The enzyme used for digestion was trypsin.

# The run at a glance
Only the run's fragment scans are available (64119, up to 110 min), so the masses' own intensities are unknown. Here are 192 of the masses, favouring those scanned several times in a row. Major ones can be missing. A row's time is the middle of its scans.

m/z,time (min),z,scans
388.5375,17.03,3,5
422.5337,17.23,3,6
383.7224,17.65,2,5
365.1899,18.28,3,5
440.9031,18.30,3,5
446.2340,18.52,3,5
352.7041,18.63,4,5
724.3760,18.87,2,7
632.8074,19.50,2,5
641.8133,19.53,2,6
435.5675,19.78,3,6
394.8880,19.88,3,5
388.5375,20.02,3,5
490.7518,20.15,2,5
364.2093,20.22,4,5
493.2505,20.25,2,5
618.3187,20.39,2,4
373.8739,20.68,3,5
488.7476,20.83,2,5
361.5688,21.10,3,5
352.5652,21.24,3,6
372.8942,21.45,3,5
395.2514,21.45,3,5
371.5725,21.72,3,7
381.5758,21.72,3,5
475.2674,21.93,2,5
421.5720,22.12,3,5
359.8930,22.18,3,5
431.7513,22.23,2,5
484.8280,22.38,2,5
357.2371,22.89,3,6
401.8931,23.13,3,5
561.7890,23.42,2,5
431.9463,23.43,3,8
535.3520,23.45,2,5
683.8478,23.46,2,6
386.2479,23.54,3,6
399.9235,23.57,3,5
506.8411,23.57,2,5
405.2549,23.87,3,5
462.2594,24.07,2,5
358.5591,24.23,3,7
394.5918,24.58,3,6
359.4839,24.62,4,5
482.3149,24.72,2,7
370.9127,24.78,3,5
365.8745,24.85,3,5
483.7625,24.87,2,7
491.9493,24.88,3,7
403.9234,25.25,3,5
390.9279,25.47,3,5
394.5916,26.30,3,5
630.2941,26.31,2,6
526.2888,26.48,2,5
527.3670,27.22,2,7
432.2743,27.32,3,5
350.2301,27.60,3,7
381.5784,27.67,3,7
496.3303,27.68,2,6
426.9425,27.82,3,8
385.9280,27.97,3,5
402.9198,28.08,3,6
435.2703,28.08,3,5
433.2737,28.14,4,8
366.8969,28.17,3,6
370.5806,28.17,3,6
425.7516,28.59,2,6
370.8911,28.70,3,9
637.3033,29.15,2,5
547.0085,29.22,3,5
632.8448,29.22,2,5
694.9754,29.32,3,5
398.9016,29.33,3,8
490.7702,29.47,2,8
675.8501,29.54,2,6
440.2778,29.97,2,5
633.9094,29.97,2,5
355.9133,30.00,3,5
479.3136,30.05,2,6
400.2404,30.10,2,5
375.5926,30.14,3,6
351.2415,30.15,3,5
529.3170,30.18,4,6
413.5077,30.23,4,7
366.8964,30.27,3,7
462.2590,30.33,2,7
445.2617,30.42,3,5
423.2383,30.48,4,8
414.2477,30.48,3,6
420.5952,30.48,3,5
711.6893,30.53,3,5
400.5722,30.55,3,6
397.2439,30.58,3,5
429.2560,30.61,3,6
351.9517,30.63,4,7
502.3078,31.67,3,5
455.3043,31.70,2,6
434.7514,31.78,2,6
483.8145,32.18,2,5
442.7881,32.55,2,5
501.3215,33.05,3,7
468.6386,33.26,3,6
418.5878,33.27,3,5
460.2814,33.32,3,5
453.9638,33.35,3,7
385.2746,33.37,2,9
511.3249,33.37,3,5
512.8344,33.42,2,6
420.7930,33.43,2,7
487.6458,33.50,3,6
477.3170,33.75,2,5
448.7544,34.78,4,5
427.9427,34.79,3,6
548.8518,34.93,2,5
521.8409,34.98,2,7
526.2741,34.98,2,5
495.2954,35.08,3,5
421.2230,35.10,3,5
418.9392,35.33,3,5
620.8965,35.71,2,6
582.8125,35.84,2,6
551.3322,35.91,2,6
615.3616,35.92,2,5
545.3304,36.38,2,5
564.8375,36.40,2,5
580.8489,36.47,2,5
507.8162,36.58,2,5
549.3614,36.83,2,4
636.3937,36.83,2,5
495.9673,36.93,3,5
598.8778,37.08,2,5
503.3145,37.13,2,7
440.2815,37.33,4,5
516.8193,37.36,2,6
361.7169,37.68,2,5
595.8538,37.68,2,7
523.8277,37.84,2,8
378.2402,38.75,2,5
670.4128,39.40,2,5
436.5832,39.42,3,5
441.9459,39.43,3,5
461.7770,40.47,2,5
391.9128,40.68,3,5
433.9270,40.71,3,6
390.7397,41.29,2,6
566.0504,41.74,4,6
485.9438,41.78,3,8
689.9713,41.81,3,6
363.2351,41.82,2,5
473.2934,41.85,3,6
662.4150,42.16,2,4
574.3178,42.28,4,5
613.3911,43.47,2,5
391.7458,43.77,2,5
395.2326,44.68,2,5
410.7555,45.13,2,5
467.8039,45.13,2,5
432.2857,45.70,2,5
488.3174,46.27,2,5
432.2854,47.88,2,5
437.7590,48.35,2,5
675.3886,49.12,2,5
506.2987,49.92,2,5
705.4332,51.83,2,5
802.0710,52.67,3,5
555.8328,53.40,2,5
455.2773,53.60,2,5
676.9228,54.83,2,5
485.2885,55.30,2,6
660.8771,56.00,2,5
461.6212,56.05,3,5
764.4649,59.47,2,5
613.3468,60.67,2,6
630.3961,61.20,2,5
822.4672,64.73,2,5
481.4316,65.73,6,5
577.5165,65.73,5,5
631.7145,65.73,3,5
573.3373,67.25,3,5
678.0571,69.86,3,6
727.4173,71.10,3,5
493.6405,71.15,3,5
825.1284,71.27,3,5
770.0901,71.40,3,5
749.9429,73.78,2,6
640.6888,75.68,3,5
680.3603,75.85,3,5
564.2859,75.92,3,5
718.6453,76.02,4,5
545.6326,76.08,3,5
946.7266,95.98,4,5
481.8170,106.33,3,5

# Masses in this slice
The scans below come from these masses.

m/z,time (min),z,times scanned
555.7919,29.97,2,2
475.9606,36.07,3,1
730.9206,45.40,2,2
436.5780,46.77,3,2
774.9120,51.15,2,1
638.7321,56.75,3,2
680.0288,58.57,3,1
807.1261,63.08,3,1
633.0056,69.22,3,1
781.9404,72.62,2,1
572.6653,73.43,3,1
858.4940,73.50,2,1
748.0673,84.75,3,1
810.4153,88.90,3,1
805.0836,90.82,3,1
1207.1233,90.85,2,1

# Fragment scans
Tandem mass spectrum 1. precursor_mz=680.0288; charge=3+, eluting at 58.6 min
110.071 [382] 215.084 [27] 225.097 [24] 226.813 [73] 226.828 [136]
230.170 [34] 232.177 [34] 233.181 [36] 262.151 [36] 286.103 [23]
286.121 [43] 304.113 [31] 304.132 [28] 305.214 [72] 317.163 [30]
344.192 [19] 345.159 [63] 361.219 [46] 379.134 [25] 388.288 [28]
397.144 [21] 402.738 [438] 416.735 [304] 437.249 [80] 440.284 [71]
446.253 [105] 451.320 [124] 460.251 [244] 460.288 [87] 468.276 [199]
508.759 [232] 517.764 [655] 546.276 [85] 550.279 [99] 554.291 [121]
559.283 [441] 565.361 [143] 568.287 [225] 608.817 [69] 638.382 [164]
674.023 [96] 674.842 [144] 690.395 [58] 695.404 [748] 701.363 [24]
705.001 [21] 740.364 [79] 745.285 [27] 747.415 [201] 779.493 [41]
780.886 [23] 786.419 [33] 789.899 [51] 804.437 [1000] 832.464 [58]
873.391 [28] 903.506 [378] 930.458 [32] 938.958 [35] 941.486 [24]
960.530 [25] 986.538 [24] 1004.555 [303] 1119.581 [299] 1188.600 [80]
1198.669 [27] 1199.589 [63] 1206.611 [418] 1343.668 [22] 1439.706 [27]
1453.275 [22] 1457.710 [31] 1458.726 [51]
Labelled peaks: 110.07: immonium H | 225.10: int(HS) | 262.15: y2 | 286.10: int(SDT-H2O) | 304.11: int(SDT) | 305.21: tag ion | 344.19: y3-NH3 | 345.16: int(VGGM) | 361.22: y3 | 397.14: int(GHSD) | 416.74: b5^2+ | 440.28: a1 | 460.25: b6^2+ | 460.29: y4 | 468.28: b1 | 508.76: b7-H2O^2+ | 517.76: b7^2+ | 559.28: b8-H2O^2+ | 568.29: b8^2+ | 608.82: b9-H2O^2+ | 638.38: b3 | 674.02: p-H2O^3+ | 674.84: b11^2+ | 690.40: y6 | 695.40: b4 | 740.36: b12^2+ | 747.42: y7 | 780.89: b13-H2O^2+ | 789.90: b13^2+ | 804.44: y8 | 832.46: b5 | 903.51: y9 | 986.54: y10-H2O | 1004.56: y10 | 1119.58: y11 | 1188.60: y12-H2O | 1206.61: y12 | 1343.67: y13 | 1439.71: y15-H2O | 1457.71: y15
Peptide call: [TMTpro]-YIGGHSDTVGGMVVVSR
Match confidence: 99%
Not ruled out: nothing close

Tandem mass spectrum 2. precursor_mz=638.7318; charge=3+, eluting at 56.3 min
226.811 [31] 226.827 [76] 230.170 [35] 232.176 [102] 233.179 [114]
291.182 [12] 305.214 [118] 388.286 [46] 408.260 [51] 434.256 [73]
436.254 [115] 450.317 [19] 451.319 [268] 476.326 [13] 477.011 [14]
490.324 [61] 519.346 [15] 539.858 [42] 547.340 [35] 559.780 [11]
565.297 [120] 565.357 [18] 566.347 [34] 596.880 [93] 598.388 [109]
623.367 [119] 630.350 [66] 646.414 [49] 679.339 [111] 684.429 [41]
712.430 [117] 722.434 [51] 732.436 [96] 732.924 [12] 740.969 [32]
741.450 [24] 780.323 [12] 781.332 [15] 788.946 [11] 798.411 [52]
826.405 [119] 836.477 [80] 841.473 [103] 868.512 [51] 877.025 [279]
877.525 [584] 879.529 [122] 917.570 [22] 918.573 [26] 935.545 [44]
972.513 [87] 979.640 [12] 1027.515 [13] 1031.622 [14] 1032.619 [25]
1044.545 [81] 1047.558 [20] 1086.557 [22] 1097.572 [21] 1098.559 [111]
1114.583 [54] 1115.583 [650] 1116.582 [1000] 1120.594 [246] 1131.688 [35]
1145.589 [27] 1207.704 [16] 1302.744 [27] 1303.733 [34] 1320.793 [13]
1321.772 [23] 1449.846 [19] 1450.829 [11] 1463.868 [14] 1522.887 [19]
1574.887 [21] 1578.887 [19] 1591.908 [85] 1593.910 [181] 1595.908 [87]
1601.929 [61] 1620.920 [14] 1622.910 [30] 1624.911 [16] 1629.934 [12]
Labelled peaks: 305.21: tag ion | 434.26: b1 | 451.32: y1 | 490.32: b3^2+ | 519.35: a2 | 539.86: b4^2+ | 547.34: b2 | 566.35: y2 | 596.88: b5^2+ | 623.37: y3 | 646.41: b6^2+ | 684.43: y7^2+ | 722.43: y4 | 732.44: b8^2+ | 740.97: y8^2+ | 836.48: y5 | 935.55: y6 | 979.64: b3 | 1463.87: b8
Peptide call: [TMTpro]-EIK[TMTpro]VNVGDK[TMTpro]
Match confidence: 50%
Not ruled out: [TMTpro]-ELK[TMTpro]VNVGDK[TMTpro] (confidence 50%)
I/L variants: identical fragment masses.

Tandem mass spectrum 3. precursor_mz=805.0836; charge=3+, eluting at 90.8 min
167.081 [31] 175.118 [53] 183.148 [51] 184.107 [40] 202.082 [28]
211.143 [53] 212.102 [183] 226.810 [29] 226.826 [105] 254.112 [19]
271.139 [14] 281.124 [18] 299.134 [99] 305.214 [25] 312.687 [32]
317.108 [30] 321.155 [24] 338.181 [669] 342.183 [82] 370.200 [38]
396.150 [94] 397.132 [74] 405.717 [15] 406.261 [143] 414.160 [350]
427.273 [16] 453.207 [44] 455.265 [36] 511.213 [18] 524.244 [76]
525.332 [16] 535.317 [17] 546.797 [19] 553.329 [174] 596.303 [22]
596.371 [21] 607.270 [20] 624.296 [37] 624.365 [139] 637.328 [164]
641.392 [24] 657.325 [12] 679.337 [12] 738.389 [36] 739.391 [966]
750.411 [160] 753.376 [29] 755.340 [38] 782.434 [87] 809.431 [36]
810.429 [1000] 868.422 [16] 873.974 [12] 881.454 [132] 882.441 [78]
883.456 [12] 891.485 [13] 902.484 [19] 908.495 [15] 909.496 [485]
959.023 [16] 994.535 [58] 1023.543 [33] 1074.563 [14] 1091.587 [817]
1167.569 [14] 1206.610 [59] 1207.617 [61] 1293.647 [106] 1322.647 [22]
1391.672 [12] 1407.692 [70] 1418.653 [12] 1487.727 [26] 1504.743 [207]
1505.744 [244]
Labelled peaks: 175.12: y1 | 183.15: int(PL-CO) | 184.11: int(PN-CO) | 202.08: int(NS) | 211.14: int(PL) | 212.10: int(PN) | 254.11: y4-NH3^2+ | 281.12: int(PNS-H2O) | 299.13: int(PNS) | 305.21: tag ion | 317.11: int(NSD) | 321.16: y2-NH3 | 338.18: y2 | 342.18: int(PLM) | 406.26: b1 | 414.16: int(PNSD) | 453.21: y3 | 455.27: int(PLMI) | 511.21: int(PNSDP) | 524.24: y4 | 525.33: a2 | 535.32: b2-H2O | 553.33: b2 | 596.37: a3 | 624.30: int(PNSDPL) | 624.37: b3 | 637.33: y5 | 739.39: b4 | 750.41: y6 | 782.43: a5 | 810.43: b5 | 881.45: y7 | 891.49: b6-H2O | 909.50: b6 | 994.54: y8 | 1074.56: y9-NH3 | 1091.59: y9 | 1206.61: y10 | 1207.62: b9 | 1293.65: y11 | 1322.65: b10 | 1407.69: y12 | 1487.73: y13-NH3 | 1504.74: y13 | 1505.74: y13 13C
Peptide call: [TMTpro]-TFADAVPNSDPLMILADYR
Match confidence: 99%
Not ruled out: nothing close

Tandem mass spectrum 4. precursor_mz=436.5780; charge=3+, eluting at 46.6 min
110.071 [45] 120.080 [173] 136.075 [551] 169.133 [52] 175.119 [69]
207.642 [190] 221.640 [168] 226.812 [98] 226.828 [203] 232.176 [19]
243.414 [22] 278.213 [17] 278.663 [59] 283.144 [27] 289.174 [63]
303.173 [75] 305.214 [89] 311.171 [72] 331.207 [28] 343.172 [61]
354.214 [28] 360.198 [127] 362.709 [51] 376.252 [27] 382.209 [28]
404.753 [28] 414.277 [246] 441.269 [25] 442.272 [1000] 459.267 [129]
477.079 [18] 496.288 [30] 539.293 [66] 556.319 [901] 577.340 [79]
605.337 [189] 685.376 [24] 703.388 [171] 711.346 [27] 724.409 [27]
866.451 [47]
Labelled peaks: 110.07: immonium H | 120.08: immonium F | 136.08: immonium Y | 175.12: y1 | 221.64: b1^2+ | 278.66: y5^2+ | 303.17: b2^2+ | 305.21: tag ion | 311.17: int(PVN) | 343.17: y3-NH3 | 360.20: y3 | 382.21: int(PVNA) | 414.28: a1 | 442.27: b1 | 459.27: y4 | 539.29: y5-NH3 | 556.32: y5 | 577.34: a2 | 605.34: b2 | 703.39: y6 | 724.41: a3 | 866.45: y7
Peptide call: [TMTpro]-HYFPVNAR
Match confidence: 99%
Not ruled out: nothing close

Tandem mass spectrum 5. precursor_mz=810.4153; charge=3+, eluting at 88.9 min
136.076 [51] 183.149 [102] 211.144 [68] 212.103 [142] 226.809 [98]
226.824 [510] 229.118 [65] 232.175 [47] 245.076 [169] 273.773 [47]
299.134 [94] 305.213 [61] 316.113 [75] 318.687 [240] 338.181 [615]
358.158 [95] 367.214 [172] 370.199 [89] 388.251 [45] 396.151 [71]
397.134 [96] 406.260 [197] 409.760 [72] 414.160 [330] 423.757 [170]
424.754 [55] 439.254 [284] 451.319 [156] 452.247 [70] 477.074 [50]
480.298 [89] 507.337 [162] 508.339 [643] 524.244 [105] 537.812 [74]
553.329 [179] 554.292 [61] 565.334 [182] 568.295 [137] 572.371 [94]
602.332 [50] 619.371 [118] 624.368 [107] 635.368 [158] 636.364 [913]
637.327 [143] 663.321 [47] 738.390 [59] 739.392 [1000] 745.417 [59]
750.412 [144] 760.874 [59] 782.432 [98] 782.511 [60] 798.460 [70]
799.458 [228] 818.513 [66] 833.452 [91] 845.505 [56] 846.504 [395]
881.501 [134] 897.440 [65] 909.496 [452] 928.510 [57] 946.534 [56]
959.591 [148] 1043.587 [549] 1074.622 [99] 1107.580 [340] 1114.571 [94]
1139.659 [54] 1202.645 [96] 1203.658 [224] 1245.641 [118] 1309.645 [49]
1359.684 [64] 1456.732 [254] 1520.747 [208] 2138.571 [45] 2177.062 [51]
Relative to scan 3, the neutral mass is about 16.00 Da heavier. The peaks in common include that scan's b2, b3, b4, b6, y2, y4, y5 and y6. Moved by the same mass: scan 3's y7 to 897.44, y9 to 1107.58, y11 to 1309.65, y13 to 1520.75.
Labelled peaks: 136.08: immonium Y | 299.13: int(PNS) | 305.21: tag ion | 338.18: y2 | 406.26: b1 | 414.16: int(PNSD) | 524.24: y4 | 553.33: b2 | 554.29: y9^2+ | 624.37: b3 | 637.33: y5 | 739.39: b4 | 750.41: y6 | 760.87: y13^2+ | 833.45: y7-CH4SO | 881.50: a6 | 897.44: y7 | 909.50: b6 | 946.53: y8-CH4SO | 1043.59: y9-CH4SO | 1107.58: y9 | 1245.64: y11-CH4SO | 1309.65: y11 | 1359.68: y12-CH4SO | 1456.73: y13-CH4SO | 1520.75: y13
Peptide call: [TMTpro]-TFADAVPNSDPLM[Oxidation]ILADYR
Match confidence: 99%
Not ruled out: nothing close
Probable co-eluting peptide: [TMTpro]-M[Oxidation]IAPILDEIADEYQGK[TMTpro]/3 at m/z 810.77, with 451.32: y1 | 508.34: y2 | 565.33: b2 | 636.36: b3 | 799.46: y4 | 846.50: b5 | 959.59: b6 | 1074.62: b7 | 1114.57: y7 | 1203.66: b8

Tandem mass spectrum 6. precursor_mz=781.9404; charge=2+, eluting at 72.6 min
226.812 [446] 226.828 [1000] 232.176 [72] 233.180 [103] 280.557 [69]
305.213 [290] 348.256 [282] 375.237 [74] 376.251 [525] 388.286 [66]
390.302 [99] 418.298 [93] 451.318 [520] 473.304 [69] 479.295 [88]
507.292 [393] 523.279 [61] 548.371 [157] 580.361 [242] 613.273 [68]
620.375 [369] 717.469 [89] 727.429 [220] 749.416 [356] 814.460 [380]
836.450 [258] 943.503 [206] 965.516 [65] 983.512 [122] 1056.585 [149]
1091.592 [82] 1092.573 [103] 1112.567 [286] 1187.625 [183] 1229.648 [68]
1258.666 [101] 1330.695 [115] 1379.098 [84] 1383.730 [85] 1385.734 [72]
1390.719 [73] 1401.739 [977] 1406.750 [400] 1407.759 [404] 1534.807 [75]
Labelled peaks: 305.21: tag ion | 348.26: a1 | 376.25: b1 | 451.32: y1 | 479.30: a2 | 507.29: b2 | 580.36: y2 | 620.38: b3 | 727.43: y3 | 749.42: b4 | 814.46: y4 | 836.45: b5 | 943.50: y5 | 983.51: b6 | 1056.59: y6 | 1112.57: b7 | 1187.63: y7
Peptide call: [TMTpro]-AMLESFEK[TMTpro]
Match confidence: 99%
Not ruled out: nothing close

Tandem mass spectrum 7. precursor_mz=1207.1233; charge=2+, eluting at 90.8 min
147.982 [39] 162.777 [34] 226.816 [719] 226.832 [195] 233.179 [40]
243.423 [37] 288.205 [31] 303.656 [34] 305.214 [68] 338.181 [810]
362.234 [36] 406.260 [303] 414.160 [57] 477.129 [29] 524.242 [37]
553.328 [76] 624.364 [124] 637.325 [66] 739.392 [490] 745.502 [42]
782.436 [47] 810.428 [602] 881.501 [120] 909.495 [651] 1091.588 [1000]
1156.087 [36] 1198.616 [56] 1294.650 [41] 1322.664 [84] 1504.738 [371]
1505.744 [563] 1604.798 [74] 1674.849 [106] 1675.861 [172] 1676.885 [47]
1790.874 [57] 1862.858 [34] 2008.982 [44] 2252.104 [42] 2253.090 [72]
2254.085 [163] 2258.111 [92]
Same neutral mass as scan 3, at another charge and at about the same time. Recurring here: that scan's b4, b5, b6, y2, y4, y5, y9 and y13.
Labelled peaks: 305.21: tag ion | 338.18: y2 | 406.26: b1 | 414.16: int(PNSD) | 524.24: y4 | 553.33: b2 | 624.36: b3 | 637.33: y5 | 739.39: b4 | 782.44: a5 | 810.43: b5 | 881.50: a6 | 909.50: b6 | 1091.59: y9 | 1504.74: y13 | 1505.74: y13 13C | 1674.85: y15 | 1675.86: y15 13C
Peptide call: [TMTpro]-TFADAVPNSDPLMILADYR
Match confidence: 99%
Not ruled out: nothing close

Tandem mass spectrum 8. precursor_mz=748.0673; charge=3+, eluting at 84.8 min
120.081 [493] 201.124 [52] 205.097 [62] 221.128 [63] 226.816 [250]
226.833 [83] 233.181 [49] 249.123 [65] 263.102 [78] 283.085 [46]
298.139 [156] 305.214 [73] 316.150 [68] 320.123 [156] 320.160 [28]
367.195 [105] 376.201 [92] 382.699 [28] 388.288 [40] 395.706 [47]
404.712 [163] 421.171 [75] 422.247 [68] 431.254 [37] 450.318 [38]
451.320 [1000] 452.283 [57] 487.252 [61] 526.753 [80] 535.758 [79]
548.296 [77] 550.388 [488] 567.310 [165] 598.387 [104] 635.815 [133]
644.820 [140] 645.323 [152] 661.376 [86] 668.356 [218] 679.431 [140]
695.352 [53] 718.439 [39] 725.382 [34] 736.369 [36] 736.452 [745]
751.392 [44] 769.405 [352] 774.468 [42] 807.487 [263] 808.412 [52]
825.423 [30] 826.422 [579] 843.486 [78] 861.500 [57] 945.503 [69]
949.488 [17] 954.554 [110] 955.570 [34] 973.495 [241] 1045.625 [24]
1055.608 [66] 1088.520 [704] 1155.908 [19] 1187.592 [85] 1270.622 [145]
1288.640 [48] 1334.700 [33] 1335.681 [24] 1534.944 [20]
Labelled peaks: 120.08: immonium F | 201.12: int(VT) | 205.10: int(GF) | 221.13: int(TF-CO) | 249.12: int(TF) | 263.10: int(FD) | 298.14: int(DVT-H2O) | 305.21: tag ion | 316.15: int(DVT) | 320.12: int(GFD) | 320.16: int(TFA) | 421.17: int(TGFD) | 451.32: y1 | 452.28: b1 | 550.39: y2 | 567.31: b2 | 668.36: b3 | 679.43: y3 | 718.44: y4-H2O | 736.45: y4 | 751.39: b4-H2O | 769.41: b4 | 807.49: y5 | 808.41: b5-H2O | 826.42: b5 | 945.50: a6 | 954.55: y6 | 973.50: b6 | 1055.61: y7 | 1088.52: b7 | 1187.59: b8 | 1270.62: b9-H2O | 1288.64: b9
Peptide call: [TMTpro]-FDTTGFDVTFAGEVK[TMTpro]
Match confidence: 99%
Not ruled out: nothing close

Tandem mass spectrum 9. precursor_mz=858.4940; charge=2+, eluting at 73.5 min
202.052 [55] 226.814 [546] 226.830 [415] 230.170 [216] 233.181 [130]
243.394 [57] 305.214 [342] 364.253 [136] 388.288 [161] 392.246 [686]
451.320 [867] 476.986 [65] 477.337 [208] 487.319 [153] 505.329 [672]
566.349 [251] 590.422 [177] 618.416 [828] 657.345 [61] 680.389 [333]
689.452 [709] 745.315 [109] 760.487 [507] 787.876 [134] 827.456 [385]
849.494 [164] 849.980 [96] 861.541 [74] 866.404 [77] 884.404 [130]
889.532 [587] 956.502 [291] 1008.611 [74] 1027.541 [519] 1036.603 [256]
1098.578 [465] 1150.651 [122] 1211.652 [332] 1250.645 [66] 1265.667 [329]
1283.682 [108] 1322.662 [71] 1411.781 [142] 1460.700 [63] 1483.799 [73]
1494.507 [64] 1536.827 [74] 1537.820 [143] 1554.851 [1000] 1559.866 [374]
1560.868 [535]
Labelled peaks: 305.21: tag ion | 364.25: a1 | 392.25: b1 | 451.32: y1 | 477.34: a2 | 487.32: b2-H2O | 505.33: b2 | 566.35: y2 | 590.42: a3 | 618.42: b3 | 680.39: y3 | 689.45: b4 | 760.49: b5 | 827.46: y4 | 849.49: p-H2O^2+ | 849.98: p-NH3^2+ | 861.54: a6 | 889.53: b6 | 956.50: y5 | 1008.61: a7 | 1027.54: y6 | 1036.60: b7 | 1098.58: y7 | 1150.65: b8 | 1211.65: y8 | 1265.67: b9
Peptide call: [TMTpro]-SILAAEFNDK[TMTpro]
Match confidence: 99%
Not ruled out: nothing close

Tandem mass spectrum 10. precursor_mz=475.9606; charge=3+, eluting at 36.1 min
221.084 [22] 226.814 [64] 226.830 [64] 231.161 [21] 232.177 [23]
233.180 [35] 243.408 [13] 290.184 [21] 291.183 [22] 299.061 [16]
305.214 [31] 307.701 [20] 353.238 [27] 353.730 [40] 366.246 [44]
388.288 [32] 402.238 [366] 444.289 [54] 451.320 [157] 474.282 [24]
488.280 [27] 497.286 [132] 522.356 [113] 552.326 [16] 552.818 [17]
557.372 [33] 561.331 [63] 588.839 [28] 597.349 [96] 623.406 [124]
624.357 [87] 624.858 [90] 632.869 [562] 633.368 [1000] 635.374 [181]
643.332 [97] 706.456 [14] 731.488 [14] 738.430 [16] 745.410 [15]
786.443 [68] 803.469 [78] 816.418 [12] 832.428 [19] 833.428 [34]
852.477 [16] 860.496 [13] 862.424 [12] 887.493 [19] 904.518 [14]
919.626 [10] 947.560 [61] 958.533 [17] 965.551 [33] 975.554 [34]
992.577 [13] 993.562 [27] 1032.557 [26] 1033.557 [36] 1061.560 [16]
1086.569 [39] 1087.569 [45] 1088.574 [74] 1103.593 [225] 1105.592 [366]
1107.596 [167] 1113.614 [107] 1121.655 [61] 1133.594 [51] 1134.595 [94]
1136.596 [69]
Labelled peaks: 231.16: b1^2+ | 305.21: tag ion | 307.70: b3-NH3^2+ | 402.24: b5^2+ | 451.32: y1 | 474.28: y7-H2O^2+ | 488.28: b7^2+ | 522.36: y2 | 557.37: b2-NH3 | 623.41: y3 | 738.43: y4 | 786.44: b5-NH3 | 803.47: b5 | 852.48: y6 | 887.49: b6-NH3 | 904.52: b6 | 947.56: a7 | 958.53: b7-NH3 | 965.55: y7 | 975.55: b7
Peptide call: [TMTpro]-RLGGDTAK[TMTpro]
Match confidence: 99%
Not ruled out: nothing close

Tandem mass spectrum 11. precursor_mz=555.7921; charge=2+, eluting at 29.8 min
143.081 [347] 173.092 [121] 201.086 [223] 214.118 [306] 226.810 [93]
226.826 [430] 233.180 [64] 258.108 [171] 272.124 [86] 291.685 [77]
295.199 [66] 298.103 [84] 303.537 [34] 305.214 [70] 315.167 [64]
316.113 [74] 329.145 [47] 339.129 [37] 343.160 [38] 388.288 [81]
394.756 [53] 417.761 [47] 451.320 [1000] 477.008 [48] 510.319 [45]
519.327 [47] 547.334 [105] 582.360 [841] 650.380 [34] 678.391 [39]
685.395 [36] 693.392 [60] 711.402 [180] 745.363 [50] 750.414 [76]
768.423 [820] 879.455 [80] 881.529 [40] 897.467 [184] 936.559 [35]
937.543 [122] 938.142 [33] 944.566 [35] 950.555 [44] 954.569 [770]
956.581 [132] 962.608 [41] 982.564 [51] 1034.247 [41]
Labelled peaks: 143.08: b2 | 173.09: int(AE-CO) | 201.09: int(AE) | 214.12: b3 | 258.11: int(AEG) | 272.12: int(AAE) | 298.10: int(EGE-H2O) | 305.21: tag ion | 315.17: a4 | 316.11: int(EGE) | 329.15: int(AAEG) | 343.16: b4 | 451.32: y1 | 582.36: y2 | 693.39: y3-H2O | 711.40: y3 | 750.41: y4-H2O | 768.42: y4 | 879.46: y5-H2O | 897.47: y5
Peptide call: AAAEGEMK[TMTpro]
Match confidence: 99%
Not ruled out: nothing close

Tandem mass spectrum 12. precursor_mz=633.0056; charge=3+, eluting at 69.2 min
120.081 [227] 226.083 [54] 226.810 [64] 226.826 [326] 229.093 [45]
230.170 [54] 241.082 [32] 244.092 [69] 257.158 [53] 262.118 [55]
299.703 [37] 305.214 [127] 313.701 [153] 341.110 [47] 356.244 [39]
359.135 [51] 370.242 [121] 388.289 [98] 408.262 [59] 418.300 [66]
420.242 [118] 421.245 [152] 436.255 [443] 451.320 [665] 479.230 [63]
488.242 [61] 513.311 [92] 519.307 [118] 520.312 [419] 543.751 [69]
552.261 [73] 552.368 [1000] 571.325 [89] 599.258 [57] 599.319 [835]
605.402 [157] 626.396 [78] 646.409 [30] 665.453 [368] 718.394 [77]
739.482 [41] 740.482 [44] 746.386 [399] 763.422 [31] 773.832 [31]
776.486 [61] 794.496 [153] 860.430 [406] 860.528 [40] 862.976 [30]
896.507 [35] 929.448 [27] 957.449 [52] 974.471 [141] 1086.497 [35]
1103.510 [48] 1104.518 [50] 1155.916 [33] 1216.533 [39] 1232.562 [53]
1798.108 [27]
Labelled peaks: 120.08: immonium F | 226.08: int(NE-H2O) | 229.09: int(NN) | 244.09: int(NE) | 262.12: int(FN) | 305.21: tag ion | 408.26: a1 | 436.26: b1 | 451.32: y1 | 552.37: y2 | 571.33: a2 | 599.32: b2 | 665.45: y3 | 718.39: a3 | 746.39: b3 | 776.49: y4-H2O | 794.50: y4 | 860.43: b4 | 957.45: b5-NH3 | 974.47: b5 | 1086.50: b6-NH3 | 1103.51: b6 | 1104.52: b6 13C | 1232.56: b7
Peptide call: [TMTpro]-MYFNNEELTK[TMTpro]
Match confidence: 99%
Not ruled out: nothing close

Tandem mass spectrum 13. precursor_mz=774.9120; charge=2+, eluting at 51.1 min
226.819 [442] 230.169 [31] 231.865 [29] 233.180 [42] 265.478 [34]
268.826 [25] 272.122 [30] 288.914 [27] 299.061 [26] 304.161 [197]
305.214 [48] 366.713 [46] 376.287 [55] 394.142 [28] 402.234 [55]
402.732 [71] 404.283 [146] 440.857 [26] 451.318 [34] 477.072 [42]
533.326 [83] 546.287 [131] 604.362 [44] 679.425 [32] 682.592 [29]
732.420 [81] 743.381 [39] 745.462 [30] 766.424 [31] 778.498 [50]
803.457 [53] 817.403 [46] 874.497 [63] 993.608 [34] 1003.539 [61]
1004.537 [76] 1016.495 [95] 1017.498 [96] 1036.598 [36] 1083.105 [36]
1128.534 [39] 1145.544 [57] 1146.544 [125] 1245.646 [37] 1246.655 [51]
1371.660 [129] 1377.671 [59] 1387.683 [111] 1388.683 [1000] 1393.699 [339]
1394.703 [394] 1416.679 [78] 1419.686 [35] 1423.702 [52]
Labelled peaks: 272.12: int(AAE) | 304.16: y2 | 305.21: tag ion | 376.29: a1 | 404.28: b1 | 533.33: b2 | 546.29: y4 | 604.36: b3 | 732.42: b4 | 803.46: b5 | 817.40: y7 | 874.50: b6 | 1003.54: b7 | 1004.54: b7 13C | 1016.50: y9 | 1017.50: y9 13C | 1145.54: y10
Peptide call: [TMTpro]-VQ[Deamidated]AQAAELEER
Match confidence: 99%
Not ruled out: nothing close

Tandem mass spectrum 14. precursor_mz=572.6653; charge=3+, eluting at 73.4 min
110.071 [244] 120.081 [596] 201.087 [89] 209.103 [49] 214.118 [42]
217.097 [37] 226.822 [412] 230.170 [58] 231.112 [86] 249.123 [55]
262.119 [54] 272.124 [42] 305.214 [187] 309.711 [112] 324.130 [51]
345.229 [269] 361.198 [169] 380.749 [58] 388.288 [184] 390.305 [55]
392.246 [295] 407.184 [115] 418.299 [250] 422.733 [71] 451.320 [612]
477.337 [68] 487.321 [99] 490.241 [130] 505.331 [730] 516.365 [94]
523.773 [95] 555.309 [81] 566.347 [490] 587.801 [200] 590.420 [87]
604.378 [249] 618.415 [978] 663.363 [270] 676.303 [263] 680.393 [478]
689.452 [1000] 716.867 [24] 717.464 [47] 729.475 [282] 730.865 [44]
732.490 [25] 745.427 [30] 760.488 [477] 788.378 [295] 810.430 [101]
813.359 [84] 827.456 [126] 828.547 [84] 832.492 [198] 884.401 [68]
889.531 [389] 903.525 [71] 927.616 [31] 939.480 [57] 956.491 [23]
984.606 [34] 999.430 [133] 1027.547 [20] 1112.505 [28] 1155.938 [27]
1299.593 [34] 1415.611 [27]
Same neutral mass as scan 9, in a different charge state and at about the same time. Shared peaks include scan 9's b4, b5, b6, y1, y2, y3, y4 and y6.
Labelled peaks: 120.08: immonium F | 201.09: int(AE) | 262.12: int(FN) | 272.12: int(AAE) | 305.21: tag ion | 392.25: b1 | 451.32: y1 | 477.34: a2 | 487.32: b2-H2O | 505.33: b2 | 566.35: y2 | 590.42: a3 | 618.42: b3 | 663.36: y3-NH3 | 680.39: y3 | 689.45: b4 | 732.49: a5 | 760.49: b5 | 810.43: y4-NH3 | 827.46: y4 | 889.53: b6 | 939.48: y5-NH3 | 1027.55: y6
Peptide call: [TMTpro]-SILAAEFNDK[TMTpro]
Match confidence: 99%
Not ruled out: nothing close

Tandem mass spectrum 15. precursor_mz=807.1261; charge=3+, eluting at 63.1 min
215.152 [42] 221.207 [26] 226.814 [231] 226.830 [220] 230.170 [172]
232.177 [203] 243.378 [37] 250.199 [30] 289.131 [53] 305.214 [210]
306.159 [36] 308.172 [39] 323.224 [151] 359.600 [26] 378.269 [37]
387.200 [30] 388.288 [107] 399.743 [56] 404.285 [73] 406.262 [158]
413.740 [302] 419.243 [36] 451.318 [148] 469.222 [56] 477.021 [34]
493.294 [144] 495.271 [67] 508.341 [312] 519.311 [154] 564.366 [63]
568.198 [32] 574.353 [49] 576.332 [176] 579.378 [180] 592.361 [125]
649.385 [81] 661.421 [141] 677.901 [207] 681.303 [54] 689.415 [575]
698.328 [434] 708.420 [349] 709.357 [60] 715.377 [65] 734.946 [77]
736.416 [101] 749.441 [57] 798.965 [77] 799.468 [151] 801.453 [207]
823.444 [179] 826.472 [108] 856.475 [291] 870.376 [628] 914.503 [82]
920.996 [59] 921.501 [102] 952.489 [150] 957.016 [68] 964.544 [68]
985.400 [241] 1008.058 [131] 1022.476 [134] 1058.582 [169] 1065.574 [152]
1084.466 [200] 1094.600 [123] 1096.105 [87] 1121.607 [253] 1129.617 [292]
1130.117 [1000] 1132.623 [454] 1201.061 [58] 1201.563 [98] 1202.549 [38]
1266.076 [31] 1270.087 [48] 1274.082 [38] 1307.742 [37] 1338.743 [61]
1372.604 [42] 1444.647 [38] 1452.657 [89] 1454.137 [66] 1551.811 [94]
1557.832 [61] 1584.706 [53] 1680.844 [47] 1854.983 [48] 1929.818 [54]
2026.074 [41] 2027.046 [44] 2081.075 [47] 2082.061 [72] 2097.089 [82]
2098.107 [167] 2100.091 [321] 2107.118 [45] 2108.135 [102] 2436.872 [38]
Labelled peaks: 305.21: tag ion | 378.27: a1 | 406.26: b1 | 451.32: y1 | 493.29: b2 | 508.34: y2 | 564.37: a3 | 574.35: b3-H2O | 579.38: y3 | 592.36: b3 | 649.39: b4 | 677.90: b7^2+ | 708.42: y4 | 736.42: b5 | 749.44: y8^2+ | 798.97: b9^2+ | 801.45: p-NH3^3+ | 823.44: y5 | 856.48: b10^2+ | 914.50: y11^2+ | 921.00: b11^2+ | 921.50: b11^2+ 13C | 952.49: y6 | 1065.57: y7
Peptide call: [TMTpro]-TSVGSWK[TMTpro]LEDEAGK[TMTpro]
Match confidence: 99%
Not ruled out: nothing close

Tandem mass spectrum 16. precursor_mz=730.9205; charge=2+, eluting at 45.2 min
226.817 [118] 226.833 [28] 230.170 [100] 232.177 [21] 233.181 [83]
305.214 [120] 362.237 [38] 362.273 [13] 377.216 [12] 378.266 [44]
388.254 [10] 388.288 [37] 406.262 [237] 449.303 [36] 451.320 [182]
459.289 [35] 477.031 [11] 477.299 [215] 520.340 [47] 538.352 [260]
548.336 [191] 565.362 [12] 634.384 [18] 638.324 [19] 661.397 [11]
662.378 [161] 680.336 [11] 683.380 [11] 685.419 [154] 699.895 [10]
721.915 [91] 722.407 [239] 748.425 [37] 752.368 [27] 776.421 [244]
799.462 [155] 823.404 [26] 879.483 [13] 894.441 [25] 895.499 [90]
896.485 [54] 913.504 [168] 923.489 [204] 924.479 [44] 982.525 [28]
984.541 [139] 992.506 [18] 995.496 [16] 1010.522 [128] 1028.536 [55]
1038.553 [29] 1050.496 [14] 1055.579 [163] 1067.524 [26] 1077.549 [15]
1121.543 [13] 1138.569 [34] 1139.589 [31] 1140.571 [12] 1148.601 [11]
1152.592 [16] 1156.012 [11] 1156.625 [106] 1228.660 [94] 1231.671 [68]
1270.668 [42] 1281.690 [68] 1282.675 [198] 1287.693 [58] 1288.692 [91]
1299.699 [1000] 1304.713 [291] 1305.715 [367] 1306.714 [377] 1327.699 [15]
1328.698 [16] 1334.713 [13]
Labelled peaks: 305.21: tag ion | 378.27: a1 | 406.26: b1 | 449.30: a2 | 451.32: y1 | 459.29: b2-H2O | 477.30: b2 | 520.34: a3 | 538.35: y2 | 548.34: b3 | 634.38: a4 | 662.38: b4 | 685.42: y3 | 721.92: p-H2O^2+ | 722.41: p-NH3^2+ | 748.43: a5 | 776.42: b5 | 799.46: y4 | 895.50: y5-H2O | 896.49: y5-NH3 | 913.50: y5 | 923.49: b6 | 982.53: a7 | 984.54: y6 | 992.51: b7-H2O | 1010.52: b7 | 1038.55: y7-NH3 | 1055.58: y7
Peptide call: [TMTpro]-TAANNFSK[TMTpro]
Match confidence: 99%
Not ruled out: nothing close

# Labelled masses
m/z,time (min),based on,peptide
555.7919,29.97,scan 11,AAAEGEMK[TMTpro]
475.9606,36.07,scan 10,[TMTpro]-RLGGDTAK[TMTpro]
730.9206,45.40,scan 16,[TMTpro]-TAANNFSK[TMTpro]
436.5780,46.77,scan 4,[TMTpro]-HYFPVNAR
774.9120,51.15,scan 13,[TMTpro]-VQ[Deamidated]AQAAELEER
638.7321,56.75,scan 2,[TMTpro]-EIK[TMTpro]VNVGDK[TMTpro] (I or L uncertain)
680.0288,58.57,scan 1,[TMTpro]-YIGGHSDTVGGMVVVSR
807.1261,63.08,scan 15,[TMTpro]-TSVGSWK[TMTpro]LEDEAGK[TMTpro]
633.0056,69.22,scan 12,[TMTpro]-MYFNNEELTK[TMTpro]
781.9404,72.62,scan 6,[TMTpro]-AMLESFEK[TMTpro]
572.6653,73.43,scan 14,[TMTpro]-SILAAEFNDK[TMTpro]
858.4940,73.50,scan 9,[TMTpro]-SILAAEFNDK[TMTpro]
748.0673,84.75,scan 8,[TMTpro]-FDTTGFDVTFAGEVK[TMTpro]
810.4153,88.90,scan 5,[TMTpro]-TFADAVPNSDPLM[Oxidation]ILADYR
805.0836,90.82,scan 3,[TMTpro]-TFADAVPNSDPLMILADYR
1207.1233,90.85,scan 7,[TMTpro]-TFADAVPNSDPLMILADYR